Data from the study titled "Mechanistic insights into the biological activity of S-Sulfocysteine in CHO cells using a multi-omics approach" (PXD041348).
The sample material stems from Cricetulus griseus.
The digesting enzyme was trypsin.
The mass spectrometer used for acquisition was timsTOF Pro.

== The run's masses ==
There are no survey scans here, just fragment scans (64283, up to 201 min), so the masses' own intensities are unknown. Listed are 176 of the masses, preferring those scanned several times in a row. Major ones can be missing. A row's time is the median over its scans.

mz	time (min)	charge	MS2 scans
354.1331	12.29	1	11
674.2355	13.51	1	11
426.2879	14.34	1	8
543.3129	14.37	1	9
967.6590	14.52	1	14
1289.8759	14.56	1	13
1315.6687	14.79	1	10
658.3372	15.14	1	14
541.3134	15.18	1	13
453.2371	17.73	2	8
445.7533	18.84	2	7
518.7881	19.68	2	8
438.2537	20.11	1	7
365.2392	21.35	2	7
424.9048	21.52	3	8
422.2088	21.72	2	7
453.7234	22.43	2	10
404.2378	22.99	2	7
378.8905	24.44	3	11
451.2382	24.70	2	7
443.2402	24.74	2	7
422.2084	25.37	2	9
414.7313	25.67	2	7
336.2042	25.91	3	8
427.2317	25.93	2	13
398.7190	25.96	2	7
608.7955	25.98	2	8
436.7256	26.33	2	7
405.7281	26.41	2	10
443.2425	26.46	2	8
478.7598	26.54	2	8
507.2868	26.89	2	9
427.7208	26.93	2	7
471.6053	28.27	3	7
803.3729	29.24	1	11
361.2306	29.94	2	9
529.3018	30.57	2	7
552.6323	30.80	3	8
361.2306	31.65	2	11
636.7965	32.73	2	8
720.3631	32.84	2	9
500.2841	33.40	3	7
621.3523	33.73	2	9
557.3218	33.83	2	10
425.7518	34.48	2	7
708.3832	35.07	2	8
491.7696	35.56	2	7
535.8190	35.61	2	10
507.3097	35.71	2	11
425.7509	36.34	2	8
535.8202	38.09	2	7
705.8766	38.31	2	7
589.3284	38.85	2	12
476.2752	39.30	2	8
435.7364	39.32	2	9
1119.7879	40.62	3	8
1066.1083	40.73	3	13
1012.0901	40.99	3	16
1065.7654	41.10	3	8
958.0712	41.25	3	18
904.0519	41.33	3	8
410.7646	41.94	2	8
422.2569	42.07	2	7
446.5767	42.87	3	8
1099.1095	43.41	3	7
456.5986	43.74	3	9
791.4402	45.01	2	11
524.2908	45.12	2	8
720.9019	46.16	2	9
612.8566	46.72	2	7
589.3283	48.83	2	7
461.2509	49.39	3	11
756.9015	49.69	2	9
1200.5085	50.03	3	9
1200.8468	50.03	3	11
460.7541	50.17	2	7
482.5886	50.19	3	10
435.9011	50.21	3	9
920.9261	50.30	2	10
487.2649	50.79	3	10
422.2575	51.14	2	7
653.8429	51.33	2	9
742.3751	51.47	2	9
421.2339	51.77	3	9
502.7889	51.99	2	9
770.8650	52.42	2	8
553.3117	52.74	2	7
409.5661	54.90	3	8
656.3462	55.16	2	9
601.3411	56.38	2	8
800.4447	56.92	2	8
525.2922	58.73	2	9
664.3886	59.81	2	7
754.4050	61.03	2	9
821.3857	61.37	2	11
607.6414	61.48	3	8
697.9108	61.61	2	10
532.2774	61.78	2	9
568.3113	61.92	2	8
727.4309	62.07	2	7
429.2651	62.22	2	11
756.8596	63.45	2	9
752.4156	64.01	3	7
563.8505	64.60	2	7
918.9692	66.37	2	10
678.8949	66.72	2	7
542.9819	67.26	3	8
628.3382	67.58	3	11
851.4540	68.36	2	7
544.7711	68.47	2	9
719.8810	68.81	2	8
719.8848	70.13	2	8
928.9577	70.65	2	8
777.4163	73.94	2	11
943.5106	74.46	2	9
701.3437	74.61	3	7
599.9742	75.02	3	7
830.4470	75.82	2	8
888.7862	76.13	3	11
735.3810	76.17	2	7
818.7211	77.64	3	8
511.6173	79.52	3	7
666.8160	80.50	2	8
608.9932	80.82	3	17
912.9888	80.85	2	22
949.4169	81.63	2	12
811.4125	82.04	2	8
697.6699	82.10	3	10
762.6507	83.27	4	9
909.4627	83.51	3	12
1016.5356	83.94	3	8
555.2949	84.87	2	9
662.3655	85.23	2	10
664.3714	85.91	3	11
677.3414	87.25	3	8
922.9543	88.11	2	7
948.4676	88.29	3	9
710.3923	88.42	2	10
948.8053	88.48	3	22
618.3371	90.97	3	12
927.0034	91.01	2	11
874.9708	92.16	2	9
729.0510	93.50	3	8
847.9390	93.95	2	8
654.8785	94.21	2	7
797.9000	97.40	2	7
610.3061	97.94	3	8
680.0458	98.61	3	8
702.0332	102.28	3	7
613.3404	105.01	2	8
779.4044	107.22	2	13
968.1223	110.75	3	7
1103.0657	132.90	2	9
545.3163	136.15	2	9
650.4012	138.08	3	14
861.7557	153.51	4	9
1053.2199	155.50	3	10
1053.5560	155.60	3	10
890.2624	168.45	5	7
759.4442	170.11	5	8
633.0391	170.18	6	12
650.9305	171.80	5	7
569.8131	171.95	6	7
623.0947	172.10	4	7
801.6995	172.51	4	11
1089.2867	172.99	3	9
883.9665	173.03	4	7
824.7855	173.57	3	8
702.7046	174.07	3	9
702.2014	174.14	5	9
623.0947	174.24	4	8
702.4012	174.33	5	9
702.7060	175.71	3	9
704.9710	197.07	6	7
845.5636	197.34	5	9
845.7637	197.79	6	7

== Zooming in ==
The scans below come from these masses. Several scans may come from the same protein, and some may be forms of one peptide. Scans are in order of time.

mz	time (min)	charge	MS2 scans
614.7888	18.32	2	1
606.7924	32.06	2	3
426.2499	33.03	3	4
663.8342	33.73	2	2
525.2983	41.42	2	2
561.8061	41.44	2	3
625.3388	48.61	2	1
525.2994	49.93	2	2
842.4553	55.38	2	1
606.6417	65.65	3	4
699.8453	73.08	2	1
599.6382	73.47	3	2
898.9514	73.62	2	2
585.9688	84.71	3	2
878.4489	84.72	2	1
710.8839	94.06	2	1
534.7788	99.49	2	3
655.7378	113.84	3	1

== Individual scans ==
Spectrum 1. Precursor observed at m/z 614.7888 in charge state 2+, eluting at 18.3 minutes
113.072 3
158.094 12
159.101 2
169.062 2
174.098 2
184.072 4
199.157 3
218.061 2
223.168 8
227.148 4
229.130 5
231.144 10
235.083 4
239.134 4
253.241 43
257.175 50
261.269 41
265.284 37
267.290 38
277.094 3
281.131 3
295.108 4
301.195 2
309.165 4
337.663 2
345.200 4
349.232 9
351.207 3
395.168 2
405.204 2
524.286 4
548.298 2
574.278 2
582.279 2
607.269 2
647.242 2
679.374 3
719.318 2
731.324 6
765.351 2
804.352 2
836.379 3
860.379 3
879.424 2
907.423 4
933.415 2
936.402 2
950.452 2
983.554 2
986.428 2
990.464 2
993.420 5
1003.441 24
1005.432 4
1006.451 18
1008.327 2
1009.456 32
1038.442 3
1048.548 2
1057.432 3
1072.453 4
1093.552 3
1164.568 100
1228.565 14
Ranked matches:
  (tmtpro)-EGGC(cam)GAAM(ox)R (confidence 0.90)
Fragment assignments: y1-NH3 158.094 | y8-CH4SO 731.324 | b7 907.423 | b6 836.379 | b3 548.298 | b8-CH4SO 990.464 | b5 765.351

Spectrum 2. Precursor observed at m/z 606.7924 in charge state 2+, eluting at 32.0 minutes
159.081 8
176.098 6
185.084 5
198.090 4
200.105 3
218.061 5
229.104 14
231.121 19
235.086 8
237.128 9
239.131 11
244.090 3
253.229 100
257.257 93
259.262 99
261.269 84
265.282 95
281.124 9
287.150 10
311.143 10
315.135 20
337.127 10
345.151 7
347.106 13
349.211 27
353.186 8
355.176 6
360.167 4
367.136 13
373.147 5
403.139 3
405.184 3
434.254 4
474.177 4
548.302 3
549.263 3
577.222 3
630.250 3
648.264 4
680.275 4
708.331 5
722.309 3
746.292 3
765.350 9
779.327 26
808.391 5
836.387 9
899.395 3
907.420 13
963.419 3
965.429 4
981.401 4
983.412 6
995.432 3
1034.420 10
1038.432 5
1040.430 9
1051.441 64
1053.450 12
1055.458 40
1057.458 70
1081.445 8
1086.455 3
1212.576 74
Compared with scan 1, this peptide measures about 15.99 Da lighter. The peaks in common include that scan's b3, b5, b6 and b7.
Ranked matches:
  (tmtpro)-EGGC(cam)GAAMR (confidence 0.90)
Fragment assignments: precursor 1212.576 | y8 779.327 | b7 907.420 | b5 765.350 | b6 836.387 | a6 808.391 | b4 708.331 | b1 434.254 | y3-NH3 360.167 | y6-NH3 648.264 | b3 548.302 | y7 722.309

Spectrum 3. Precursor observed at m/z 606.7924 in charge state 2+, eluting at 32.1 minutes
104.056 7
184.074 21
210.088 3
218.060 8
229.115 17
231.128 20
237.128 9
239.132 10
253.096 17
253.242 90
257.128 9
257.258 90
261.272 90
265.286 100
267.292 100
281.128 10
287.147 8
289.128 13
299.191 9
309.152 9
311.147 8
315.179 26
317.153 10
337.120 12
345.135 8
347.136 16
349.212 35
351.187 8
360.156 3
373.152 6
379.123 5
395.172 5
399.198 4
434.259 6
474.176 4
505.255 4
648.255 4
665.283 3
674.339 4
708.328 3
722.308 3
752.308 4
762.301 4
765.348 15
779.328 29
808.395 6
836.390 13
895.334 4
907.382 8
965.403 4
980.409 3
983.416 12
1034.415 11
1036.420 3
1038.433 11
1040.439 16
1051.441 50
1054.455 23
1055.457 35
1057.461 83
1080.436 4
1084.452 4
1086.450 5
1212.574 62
Same precursor as scan 2 and at about the same time. Recurring here: that scan's b1, b4, b5, b6, y7 and y8.
Ranked matches:
  (tmtpro)-EGGC(cam)GAAMR (confidence 0.90)
Fragment assignments: precursor 1212.574 | y8 779.328 | b5 765.348 | b6 836.390 | y2-NH3 289.128 | b1 434.259 | a6 808.395 | y8-NH3 762.301 | y5 505.255 | y6-NH3 648.255 | y6 665.283 | y7 722.308 | b4 708.328

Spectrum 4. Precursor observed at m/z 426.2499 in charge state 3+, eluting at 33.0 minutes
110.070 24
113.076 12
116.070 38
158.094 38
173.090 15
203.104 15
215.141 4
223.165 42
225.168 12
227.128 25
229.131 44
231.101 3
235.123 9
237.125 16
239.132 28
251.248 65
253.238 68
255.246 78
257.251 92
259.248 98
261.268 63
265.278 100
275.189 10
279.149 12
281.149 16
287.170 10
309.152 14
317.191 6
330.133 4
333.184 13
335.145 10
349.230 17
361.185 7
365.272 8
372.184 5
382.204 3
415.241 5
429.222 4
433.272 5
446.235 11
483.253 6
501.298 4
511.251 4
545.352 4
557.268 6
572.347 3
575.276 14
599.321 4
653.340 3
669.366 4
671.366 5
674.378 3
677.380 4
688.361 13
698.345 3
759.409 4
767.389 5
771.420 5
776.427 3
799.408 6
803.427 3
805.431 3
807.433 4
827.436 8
Ranked matches:
  (tmtpro)-QRLEEAAR (confidence 0.90)
Fragment assignments: y2-NH3 229.131 | y1-NH3 158.094 | y5 575.276 | y6 688.361 | y4 446.235 | y7-NH3 827.436 | y5-H2O 557.268 | y3 317.191 | b1 433.272 | b2-NH3 572.347

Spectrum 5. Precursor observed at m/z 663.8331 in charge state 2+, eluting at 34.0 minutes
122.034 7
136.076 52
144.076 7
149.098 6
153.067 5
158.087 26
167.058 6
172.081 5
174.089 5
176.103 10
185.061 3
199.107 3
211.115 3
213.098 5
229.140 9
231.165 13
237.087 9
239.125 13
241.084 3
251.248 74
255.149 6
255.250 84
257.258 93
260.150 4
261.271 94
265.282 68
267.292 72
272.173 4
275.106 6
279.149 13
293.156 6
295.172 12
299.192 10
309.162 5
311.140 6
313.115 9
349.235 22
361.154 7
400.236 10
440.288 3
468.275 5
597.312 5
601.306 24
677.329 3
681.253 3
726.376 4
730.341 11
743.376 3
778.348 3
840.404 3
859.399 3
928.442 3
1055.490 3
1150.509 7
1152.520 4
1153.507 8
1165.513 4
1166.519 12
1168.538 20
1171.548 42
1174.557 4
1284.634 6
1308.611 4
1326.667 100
Ranked matches:
  (tmtpro)-YEENSQPR (confidence 0.65)
Fragment assignments: precursor 1326.667 | imm. Y 136.076 | y5 601.306 | y6 730.341 | y3 400.236 | y2-NH3 255.149 | b1 468.275 | b2 597.312 | y2 272.173 | b3 726.376 | y7 859.399 | b6 1055.490 | b4 840.404 | a1 440.288

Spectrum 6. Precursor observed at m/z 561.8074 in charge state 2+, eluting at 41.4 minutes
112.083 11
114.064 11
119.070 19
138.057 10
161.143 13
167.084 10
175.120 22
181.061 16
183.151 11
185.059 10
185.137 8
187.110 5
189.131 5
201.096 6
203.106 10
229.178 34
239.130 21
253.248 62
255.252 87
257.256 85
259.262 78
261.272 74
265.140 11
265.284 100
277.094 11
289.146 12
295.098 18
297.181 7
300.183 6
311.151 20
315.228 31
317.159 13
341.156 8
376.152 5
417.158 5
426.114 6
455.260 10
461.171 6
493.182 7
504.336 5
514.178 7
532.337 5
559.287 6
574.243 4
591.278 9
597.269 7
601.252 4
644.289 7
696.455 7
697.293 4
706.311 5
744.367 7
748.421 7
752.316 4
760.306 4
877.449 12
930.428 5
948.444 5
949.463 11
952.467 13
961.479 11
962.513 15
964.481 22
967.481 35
Ranked matches:
  (tmtpro)-LNESEAR (confidence 0.50)
Fragment assignments: y1 175.120 | y5 591.278 | b4 748.421 | b2 532.337 | y5-NH3 574.243

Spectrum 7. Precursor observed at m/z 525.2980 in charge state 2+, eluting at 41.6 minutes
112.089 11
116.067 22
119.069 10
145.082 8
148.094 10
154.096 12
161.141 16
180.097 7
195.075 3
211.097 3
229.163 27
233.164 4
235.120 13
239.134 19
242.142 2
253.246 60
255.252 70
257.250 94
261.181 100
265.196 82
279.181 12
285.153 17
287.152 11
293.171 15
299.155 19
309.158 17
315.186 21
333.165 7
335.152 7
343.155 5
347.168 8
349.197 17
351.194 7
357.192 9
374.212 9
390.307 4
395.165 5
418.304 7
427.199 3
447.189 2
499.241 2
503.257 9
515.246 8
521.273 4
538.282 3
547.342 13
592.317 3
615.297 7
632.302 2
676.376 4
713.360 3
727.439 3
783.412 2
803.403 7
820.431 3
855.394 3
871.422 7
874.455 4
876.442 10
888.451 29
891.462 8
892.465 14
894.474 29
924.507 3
Ranked matches:
  (tmtpro)-LEEAAGR (confidence 0.65)
  (tmtpro)-IEEAAGR (confidence 0.15)
Mass alone cannot separate the I and L versions.
Fragment assignments (first sequence): b2 547.342 | y4 374.212 | y5 503.257 | y4-NH3 357.192 | b1 418.304 | b3 676.376 | a1 390.307 | y6 632.302

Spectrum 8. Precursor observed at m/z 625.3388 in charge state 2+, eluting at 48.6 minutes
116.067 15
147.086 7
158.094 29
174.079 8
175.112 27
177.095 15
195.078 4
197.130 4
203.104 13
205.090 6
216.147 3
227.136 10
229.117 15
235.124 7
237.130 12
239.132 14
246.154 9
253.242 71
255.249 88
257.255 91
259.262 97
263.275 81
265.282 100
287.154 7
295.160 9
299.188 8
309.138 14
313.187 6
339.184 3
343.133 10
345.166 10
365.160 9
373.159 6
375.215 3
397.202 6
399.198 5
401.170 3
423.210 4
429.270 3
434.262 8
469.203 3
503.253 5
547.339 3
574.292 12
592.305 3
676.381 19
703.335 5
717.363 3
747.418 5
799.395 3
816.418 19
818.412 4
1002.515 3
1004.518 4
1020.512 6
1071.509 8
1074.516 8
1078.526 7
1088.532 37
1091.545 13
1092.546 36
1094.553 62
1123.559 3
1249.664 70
Ranked matches:
  (tmtpro)-ELEAQEAR (confidence 0.90)
Fragment assignments: precursor 1249.664 | y1-NH3 158.094 | b3 676.381 | y7 816.418 | y5 574.292 | y2 246.154 | b4 747.418 | y6 703.335 | y4 503.253 | b6 1004.518 | b2 547.339 | y7-NH3 799.395

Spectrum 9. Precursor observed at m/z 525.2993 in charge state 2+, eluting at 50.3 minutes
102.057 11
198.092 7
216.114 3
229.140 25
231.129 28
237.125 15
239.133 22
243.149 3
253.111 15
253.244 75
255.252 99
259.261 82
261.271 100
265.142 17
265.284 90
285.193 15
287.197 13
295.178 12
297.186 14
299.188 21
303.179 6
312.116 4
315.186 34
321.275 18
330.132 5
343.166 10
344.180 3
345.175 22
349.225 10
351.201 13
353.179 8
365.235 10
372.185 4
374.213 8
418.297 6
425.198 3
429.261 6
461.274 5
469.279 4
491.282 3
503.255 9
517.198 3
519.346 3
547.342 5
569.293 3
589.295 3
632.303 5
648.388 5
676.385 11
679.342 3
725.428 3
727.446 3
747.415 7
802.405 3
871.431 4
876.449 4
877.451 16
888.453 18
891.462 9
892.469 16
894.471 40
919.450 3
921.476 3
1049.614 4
Ranked matches:
  (tmtpro)-LEEAAGR (confidence 0.70)
  (tmtpro)-IEEAAGR (confidence 0.20)
Mass alone cannot separate the I and L versions.
Fragment assignments (first sequence): b3 676.385 | y5 503.255 | y4 374.213 | b4 747.415 | y3 303.179 | b1 418.297 | y6 632.303 | a3 648.388 | b2 547.342 | a2 519.346

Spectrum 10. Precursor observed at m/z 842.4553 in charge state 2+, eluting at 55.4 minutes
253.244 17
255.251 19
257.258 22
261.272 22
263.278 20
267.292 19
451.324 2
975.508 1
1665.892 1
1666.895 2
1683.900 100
Ranked matches:
  (tmtpro)-QGQEVEEEK(tmtpro) (confidence 0.90)
Fragment assignments: precursor 1683.900 | y1 451.324 | b6 975.508

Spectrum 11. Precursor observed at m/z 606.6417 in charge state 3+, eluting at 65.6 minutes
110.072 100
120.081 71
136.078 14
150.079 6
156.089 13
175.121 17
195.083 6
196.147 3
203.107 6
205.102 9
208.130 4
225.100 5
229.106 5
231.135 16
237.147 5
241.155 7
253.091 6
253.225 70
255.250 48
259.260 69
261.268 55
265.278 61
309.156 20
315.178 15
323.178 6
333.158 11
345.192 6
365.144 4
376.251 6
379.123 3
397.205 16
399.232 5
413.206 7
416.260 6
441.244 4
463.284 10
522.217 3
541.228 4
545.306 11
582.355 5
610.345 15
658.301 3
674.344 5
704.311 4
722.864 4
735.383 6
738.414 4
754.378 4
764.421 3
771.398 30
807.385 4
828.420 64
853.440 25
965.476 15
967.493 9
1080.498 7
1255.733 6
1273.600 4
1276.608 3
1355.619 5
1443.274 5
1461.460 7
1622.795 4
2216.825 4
Ranked matches:
  (tmtpro)-ASFQDHGPEEQLR (confidence 0.99)
Fragment assignments: imm. H 110.072 | imm. F 120.081 | y7 828.420 | y6 771.398 | b5 853.440 | y1 175.121 | b3 610.345 | y8 965.476 | y4 545.306 | b2 463.284 | y9 1080.498 | b1 376.251 | y3 416.260 | internal DH 253.091 | y11 1355.619 | y5 674.344 | a3 582.355 | y3-NH3 399.232 | internal DH-CO 225.100 | y6-NH3 754.378 | b4 738.414 | b9 1273.600

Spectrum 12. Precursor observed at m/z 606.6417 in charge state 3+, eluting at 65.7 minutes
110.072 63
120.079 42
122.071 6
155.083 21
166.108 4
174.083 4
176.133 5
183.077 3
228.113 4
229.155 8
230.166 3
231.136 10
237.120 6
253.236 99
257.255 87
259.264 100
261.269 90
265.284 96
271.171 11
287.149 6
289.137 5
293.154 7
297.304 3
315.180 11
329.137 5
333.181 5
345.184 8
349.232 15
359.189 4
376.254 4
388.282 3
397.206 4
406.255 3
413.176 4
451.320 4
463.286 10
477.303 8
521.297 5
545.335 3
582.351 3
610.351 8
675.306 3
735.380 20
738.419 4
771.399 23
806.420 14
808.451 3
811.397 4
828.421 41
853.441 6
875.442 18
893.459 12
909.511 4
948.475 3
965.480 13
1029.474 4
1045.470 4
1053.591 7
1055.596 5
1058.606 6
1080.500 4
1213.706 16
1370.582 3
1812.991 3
Same precursor as scan 11 and at about the same time. Recurring here: scan 11's b2, b3, b4, b5, y6, y7, y8 and y9.
Ranked matches:
  (tmtpro)-ASFQDHGPEEQLR (confidence 0.99)
Fragment assignments: imm. H 110.072 | imm. F 120.079 | y7 828.421 | y6 771.399 | y8 965.480 | b2 463.286 | b3 610.351 | b5 853.441 | y9 1080.500 | b1 376.254 | b4 738.419 | y7-NH3 811.397 | a3 582.351

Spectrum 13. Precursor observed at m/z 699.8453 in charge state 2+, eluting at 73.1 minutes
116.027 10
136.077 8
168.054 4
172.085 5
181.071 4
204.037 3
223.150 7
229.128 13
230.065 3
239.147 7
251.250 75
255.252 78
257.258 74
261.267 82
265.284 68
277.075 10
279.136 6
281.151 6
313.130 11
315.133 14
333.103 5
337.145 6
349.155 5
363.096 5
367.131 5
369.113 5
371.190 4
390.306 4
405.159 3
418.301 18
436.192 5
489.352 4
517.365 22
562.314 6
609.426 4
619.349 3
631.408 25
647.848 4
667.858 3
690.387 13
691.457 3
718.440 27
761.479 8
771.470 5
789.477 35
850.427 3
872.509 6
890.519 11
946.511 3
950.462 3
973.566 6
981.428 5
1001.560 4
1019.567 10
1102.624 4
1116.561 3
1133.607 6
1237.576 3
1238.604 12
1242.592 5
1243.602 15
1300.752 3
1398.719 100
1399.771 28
Ranked matches:
  (tmtpro)-LVNSATENC(cam)S (confidence 0.99)
Fragment assignments: b5 789.477 | b4 718.440 | b3 631.408 | b2 517.365 | b1 418.301 | b6 890.519 | b7 1019.567 | a5 761.479 | b6-H2O 872.509 | b8 1133.607 | y3-NH3 363.096 | b5-H2O 771.470 | a1 390.306 | b7-H2O 1001.560

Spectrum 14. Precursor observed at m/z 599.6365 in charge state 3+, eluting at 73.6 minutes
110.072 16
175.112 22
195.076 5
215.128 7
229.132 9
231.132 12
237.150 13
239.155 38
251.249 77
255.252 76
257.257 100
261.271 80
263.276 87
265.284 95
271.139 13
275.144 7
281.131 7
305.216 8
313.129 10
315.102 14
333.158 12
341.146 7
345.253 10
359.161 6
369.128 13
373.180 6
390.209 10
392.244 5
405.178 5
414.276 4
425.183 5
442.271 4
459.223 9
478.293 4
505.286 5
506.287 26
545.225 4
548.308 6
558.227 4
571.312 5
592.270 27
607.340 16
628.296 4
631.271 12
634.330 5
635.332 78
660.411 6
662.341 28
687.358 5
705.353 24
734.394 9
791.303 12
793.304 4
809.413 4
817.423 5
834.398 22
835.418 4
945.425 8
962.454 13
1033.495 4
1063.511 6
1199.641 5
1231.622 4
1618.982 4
Ranked matches:
  (tmtpro)-SNEVTQEISDNTR (confidence 0.99)
Fragment assignments: b3 635.332 | y5 592.270 | b2 506.287 | y6 705.353 | y7 834.398 | a3 607.340 | y8 962.454 | y3 390.209 | b4 734.394 | tag ion 305.216 | y8-NH3 945.425 | y9 1063.511 | y3-NH3 373.180 | b5-H2O 817.423 | b1 392.244 | a2 478.293

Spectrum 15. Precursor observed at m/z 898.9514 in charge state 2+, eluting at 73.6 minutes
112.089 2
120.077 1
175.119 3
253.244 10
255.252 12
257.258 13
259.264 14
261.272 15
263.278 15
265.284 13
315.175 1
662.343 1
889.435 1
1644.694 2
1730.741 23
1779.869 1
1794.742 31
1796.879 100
Ranked matches:
  (tmtpro)-SNEVTQEISDNTR (confidence 0.60)
Fragment assignments: y1 175.119

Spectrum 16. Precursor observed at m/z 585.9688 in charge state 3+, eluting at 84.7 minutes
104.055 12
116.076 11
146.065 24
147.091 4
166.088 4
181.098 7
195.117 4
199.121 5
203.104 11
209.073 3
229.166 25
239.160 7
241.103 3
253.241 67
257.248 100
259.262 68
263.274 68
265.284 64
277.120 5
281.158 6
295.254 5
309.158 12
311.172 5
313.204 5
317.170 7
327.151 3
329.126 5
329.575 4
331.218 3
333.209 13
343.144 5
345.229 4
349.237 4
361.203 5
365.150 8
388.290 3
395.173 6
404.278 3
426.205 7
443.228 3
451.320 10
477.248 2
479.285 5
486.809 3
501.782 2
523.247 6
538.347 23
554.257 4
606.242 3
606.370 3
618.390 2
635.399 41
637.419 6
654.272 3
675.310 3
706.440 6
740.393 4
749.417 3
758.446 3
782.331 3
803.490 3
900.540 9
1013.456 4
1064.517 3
Ranked matches:
  (ac)-MEQPQAEPPAPSK(tmtpro) (confidence 0.99)
Fragment assignments: y3 635.399 | a1 146.065 | y2 538.347 | y1 451.320 | y6 900.540 | y4 706.440 | y5 803.490

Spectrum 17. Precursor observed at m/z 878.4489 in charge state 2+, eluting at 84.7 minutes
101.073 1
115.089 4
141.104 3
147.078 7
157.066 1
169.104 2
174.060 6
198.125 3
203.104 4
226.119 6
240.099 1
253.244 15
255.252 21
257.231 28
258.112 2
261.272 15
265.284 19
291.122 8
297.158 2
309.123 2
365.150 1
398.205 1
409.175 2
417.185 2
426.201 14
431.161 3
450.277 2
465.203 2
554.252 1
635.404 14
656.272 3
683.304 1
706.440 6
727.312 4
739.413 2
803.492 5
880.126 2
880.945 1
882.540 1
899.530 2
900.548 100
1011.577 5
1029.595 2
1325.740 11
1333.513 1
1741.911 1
The same neutral mass as scan 16, at another charge and at about the same time. Recurring here: scan 16's y3, y4, y5 and y6.
Ranked matches:
  (ac)-MEQPQAEPPAPSK(tmtpro) (confidence 0.99)
Fragment assignments: y6 900.548 | internal PQAE 426.201 | y3 635.404 | y10 1325.740 | internal QP 226.119 | b1 174.060 | y4 706.440 | y7-H2O 1011.577 | y5 803.492 | b6 727.312 | b5 656.272 | b3 431.161 | internal QP-CO 198.125 | y7 1029.595 | internal PQA 297.158 | y6-H2O 882.540

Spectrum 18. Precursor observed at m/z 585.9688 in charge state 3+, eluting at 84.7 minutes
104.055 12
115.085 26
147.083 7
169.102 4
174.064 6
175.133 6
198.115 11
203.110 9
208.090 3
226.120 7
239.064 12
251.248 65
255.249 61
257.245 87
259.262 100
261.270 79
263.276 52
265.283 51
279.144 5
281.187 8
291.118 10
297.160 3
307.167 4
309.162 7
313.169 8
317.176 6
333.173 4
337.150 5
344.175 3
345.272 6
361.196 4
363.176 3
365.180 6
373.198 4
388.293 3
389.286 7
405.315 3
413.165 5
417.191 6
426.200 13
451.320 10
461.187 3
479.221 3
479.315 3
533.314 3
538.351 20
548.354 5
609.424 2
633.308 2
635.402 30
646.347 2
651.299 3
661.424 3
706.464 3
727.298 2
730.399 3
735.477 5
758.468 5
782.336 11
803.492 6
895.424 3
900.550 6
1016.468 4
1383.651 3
Same precursor as scan 16 and at about the same time. The peaks in common include scan 16's y1, y2, y3, y5 and y6.
Ranked matches:
  (ac)-MEQPQAEPPAPSK(tmtpro) (confidence 0.90)
Fragment assignments: y3 635.402 | y2 538.351 | imm. M 104.055 | y1 451.320 | y5 803.492 | y6 900.550 | b6 727.298

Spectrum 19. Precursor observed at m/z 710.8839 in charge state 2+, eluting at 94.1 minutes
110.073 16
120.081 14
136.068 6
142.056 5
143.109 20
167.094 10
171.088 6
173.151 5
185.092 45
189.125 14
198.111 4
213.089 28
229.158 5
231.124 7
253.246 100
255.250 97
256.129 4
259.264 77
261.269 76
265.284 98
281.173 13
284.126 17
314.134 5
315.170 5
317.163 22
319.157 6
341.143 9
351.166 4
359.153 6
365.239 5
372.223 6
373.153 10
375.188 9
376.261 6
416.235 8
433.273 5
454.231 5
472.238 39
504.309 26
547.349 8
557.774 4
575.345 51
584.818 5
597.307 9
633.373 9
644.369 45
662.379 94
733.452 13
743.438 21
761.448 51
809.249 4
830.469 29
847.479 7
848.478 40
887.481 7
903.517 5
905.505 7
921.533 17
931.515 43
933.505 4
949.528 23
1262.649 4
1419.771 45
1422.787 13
Ranked matches:
  (tmtpro)-AGAASVSTPDAGL (confidence 0.99)
Fragment assignments: b5 662.379 | b4 575.345 | b6 761.448 | b5-H2O 644.369 | b8-H2O 931.515 | b7 848.478 | y5 472.238 | b7-H2O 830.469 | b3 504.309 | b8 949.528 | b6-H2O 743.438 | internal PDA 284.126 | a8 921.533 | y2 189.125 | a6 733.452 | y4 375.188 | internal PDAG 341.143 | a4 547.349 | internal TPD 314.134 | y5-H2O 454.231 | b2 433.273

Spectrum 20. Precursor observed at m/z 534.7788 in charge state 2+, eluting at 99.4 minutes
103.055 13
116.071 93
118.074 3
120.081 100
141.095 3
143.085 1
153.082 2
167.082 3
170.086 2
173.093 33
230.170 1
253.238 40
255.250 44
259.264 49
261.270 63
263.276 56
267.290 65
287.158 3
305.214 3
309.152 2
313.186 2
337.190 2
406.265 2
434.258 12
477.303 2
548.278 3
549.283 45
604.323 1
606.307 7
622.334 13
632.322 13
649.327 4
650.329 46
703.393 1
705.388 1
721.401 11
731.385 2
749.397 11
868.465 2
Ranked matches:
  (tmtpro)-EDTVFGP (confidence 0.99)
Fragment assignments: imm. F 120.081 | y1 116.071 | b3 650.329 | b2 549.283 | y2 173.093 | a3 622.334 | b3-H2O 632.322 | b1 434.258 | b4 749.397 | a4 721.401 | tag ion 305.214 | b4-H2O 731.385 | a1 406.265

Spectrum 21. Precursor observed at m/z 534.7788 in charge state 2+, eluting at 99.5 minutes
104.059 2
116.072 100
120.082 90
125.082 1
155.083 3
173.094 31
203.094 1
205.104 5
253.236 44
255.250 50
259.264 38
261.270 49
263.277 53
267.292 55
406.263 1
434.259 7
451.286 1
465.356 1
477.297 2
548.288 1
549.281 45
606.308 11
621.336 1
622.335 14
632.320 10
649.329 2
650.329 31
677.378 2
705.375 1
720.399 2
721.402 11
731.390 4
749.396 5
The same precursor as scan 20 and at about the same time. The peaks in common include scan 20's b1, b2, b3, b4, y1 and y2.
Ranked matches:
  (tmtpro)-EDTVFGP (confidence 0.99)
Fragment assignments: y1 116.072 | imm. F 120.082 | b2 549.281 | y2 173.094 | b3 650.329 | a3 622.335 | a4 721.402 | b3-H2O 632.320 | b1 434.259 | b4 749.396 | b4-H2O 731.390 | y2-H2O 155.083 | a1 406.263

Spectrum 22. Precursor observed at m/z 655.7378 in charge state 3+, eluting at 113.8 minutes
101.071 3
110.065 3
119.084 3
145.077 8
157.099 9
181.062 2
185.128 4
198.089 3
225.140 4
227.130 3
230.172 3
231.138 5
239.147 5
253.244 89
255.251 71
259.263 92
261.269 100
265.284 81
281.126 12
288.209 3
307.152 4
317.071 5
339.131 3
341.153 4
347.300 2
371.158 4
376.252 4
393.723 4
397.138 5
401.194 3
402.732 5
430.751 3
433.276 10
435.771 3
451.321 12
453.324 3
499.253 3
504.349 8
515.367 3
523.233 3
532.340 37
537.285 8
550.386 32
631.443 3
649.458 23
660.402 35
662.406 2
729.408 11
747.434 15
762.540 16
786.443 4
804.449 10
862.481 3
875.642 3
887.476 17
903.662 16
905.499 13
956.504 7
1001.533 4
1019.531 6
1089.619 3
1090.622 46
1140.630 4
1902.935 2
Ranked matches:
  (tmtpro)-AGVQSGTNALLVVK(tmtpro) (confidence 0.99)
Fragment assignments: b3 532.340 | b4 660.402 | y2 550.386 | y3 649.458 | b7-H2O 887.476 | y4 762.540 | b5 747.434 | b7 905.499 | y1 451.321 | b5-H2O 729.408 | b6 804.449 | b2 433.276 | a3 504.349 | b8 1019.531 | b6-H2O 786.443 | b8-H2O 1001.533 | b1 376.252 | imm. Q 101.071 | y3-H2O 631.443 | y5 875.642

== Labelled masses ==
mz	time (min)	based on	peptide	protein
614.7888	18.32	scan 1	(tmtpro)-EGGC(cam)GAAM(ox)R	Adprh
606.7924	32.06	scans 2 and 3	(tmtpro)-EGGC(cam)GAAMR	Adprh
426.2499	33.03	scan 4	(tmtpro)-QRLEEAAR	Adprh
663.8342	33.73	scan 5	(tmtpro)-YEENSQPR (uncertain)	E3 ubiquitin-protein ligase CBL (A0A061I5T4), if the peptide is right
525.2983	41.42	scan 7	(tmtpro)-LEEAAGR (uncertain)	Tbcc, if the peptide is right
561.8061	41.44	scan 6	(tmtpro)-LNESEAR (only a guess)	Sik2, if the peptide is right
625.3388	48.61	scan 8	(tmtpro)-ELEAQEAR	RNA polymerase II-associated factor 1 homolog (G3HJD2)
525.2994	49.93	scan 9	(tmtpro)-LEEAAGR (I or L uncertain)	Tbcc
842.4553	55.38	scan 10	(tmtpro)-QGQEVEEEK(tmtpro)	Tbcc
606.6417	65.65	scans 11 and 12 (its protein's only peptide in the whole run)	(tmtpro)-ASFQDHGPEEQLR	Ntan1 (rests on one peptide)
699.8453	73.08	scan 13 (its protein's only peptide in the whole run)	(tmtpro)-LVNSATENC(cam)S	ubiquitinyl hydrolase 1 (A0A061IJW8) (rests on one peptide)
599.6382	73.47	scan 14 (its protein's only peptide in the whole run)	(tmtpro)-SNEVTQEISDNTR	Map4k3 (rests on one peptide)
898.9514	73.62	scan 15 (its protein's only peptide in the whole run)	(tmtpro)-SNEVTQEISDNTR (uncertain)	Map4k3, if the peptide is right (rests on one peptide)
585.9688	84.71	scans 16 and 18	(ac)-MEQPQAEPPAPSK(tmtpro)	Mindy1
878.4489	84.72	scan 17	(ac)-MEQPQAEPPAPSK(tmtpro)	Mindy1
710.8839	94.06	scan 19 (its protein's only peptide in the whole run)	(tmtpro)-AGAASVSTPDAGL	Ahnak (rests on one peptide)
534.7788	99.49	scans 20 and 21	(tmtpro)-EDTVFGP	Adprh
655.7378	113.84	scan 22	(tmtpro)-AGVQSGTNALLVVK(tmtpro)	RNA polymerase II-associated factor 1 homolog (G3HJD2)

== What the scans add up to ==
- Scans 1, 2, 3, 4, 20 and 21: 3 peptides of ADP-ribosylhydrolase ARH1 (Adprh, A0A3L7HTA8). These scans cover residues 131-139, 340-347 and 356-362 of its 362 residues.
- Scans 8 and 22: 2 peptides of RNA polymerase II-associated factor 1 homolog (I79_010774, G3HJD2). These scans cover residues 343-356 and 364-371 of its 537 residues.
- Scans 9 and 10: 2 peptides of Tubulin-specific chaperone C (Tbcc, A0A3L7IKZ1). These scans cover residues 47-55 and 83-89 of its 340 residues. Scan 7 may belong here too.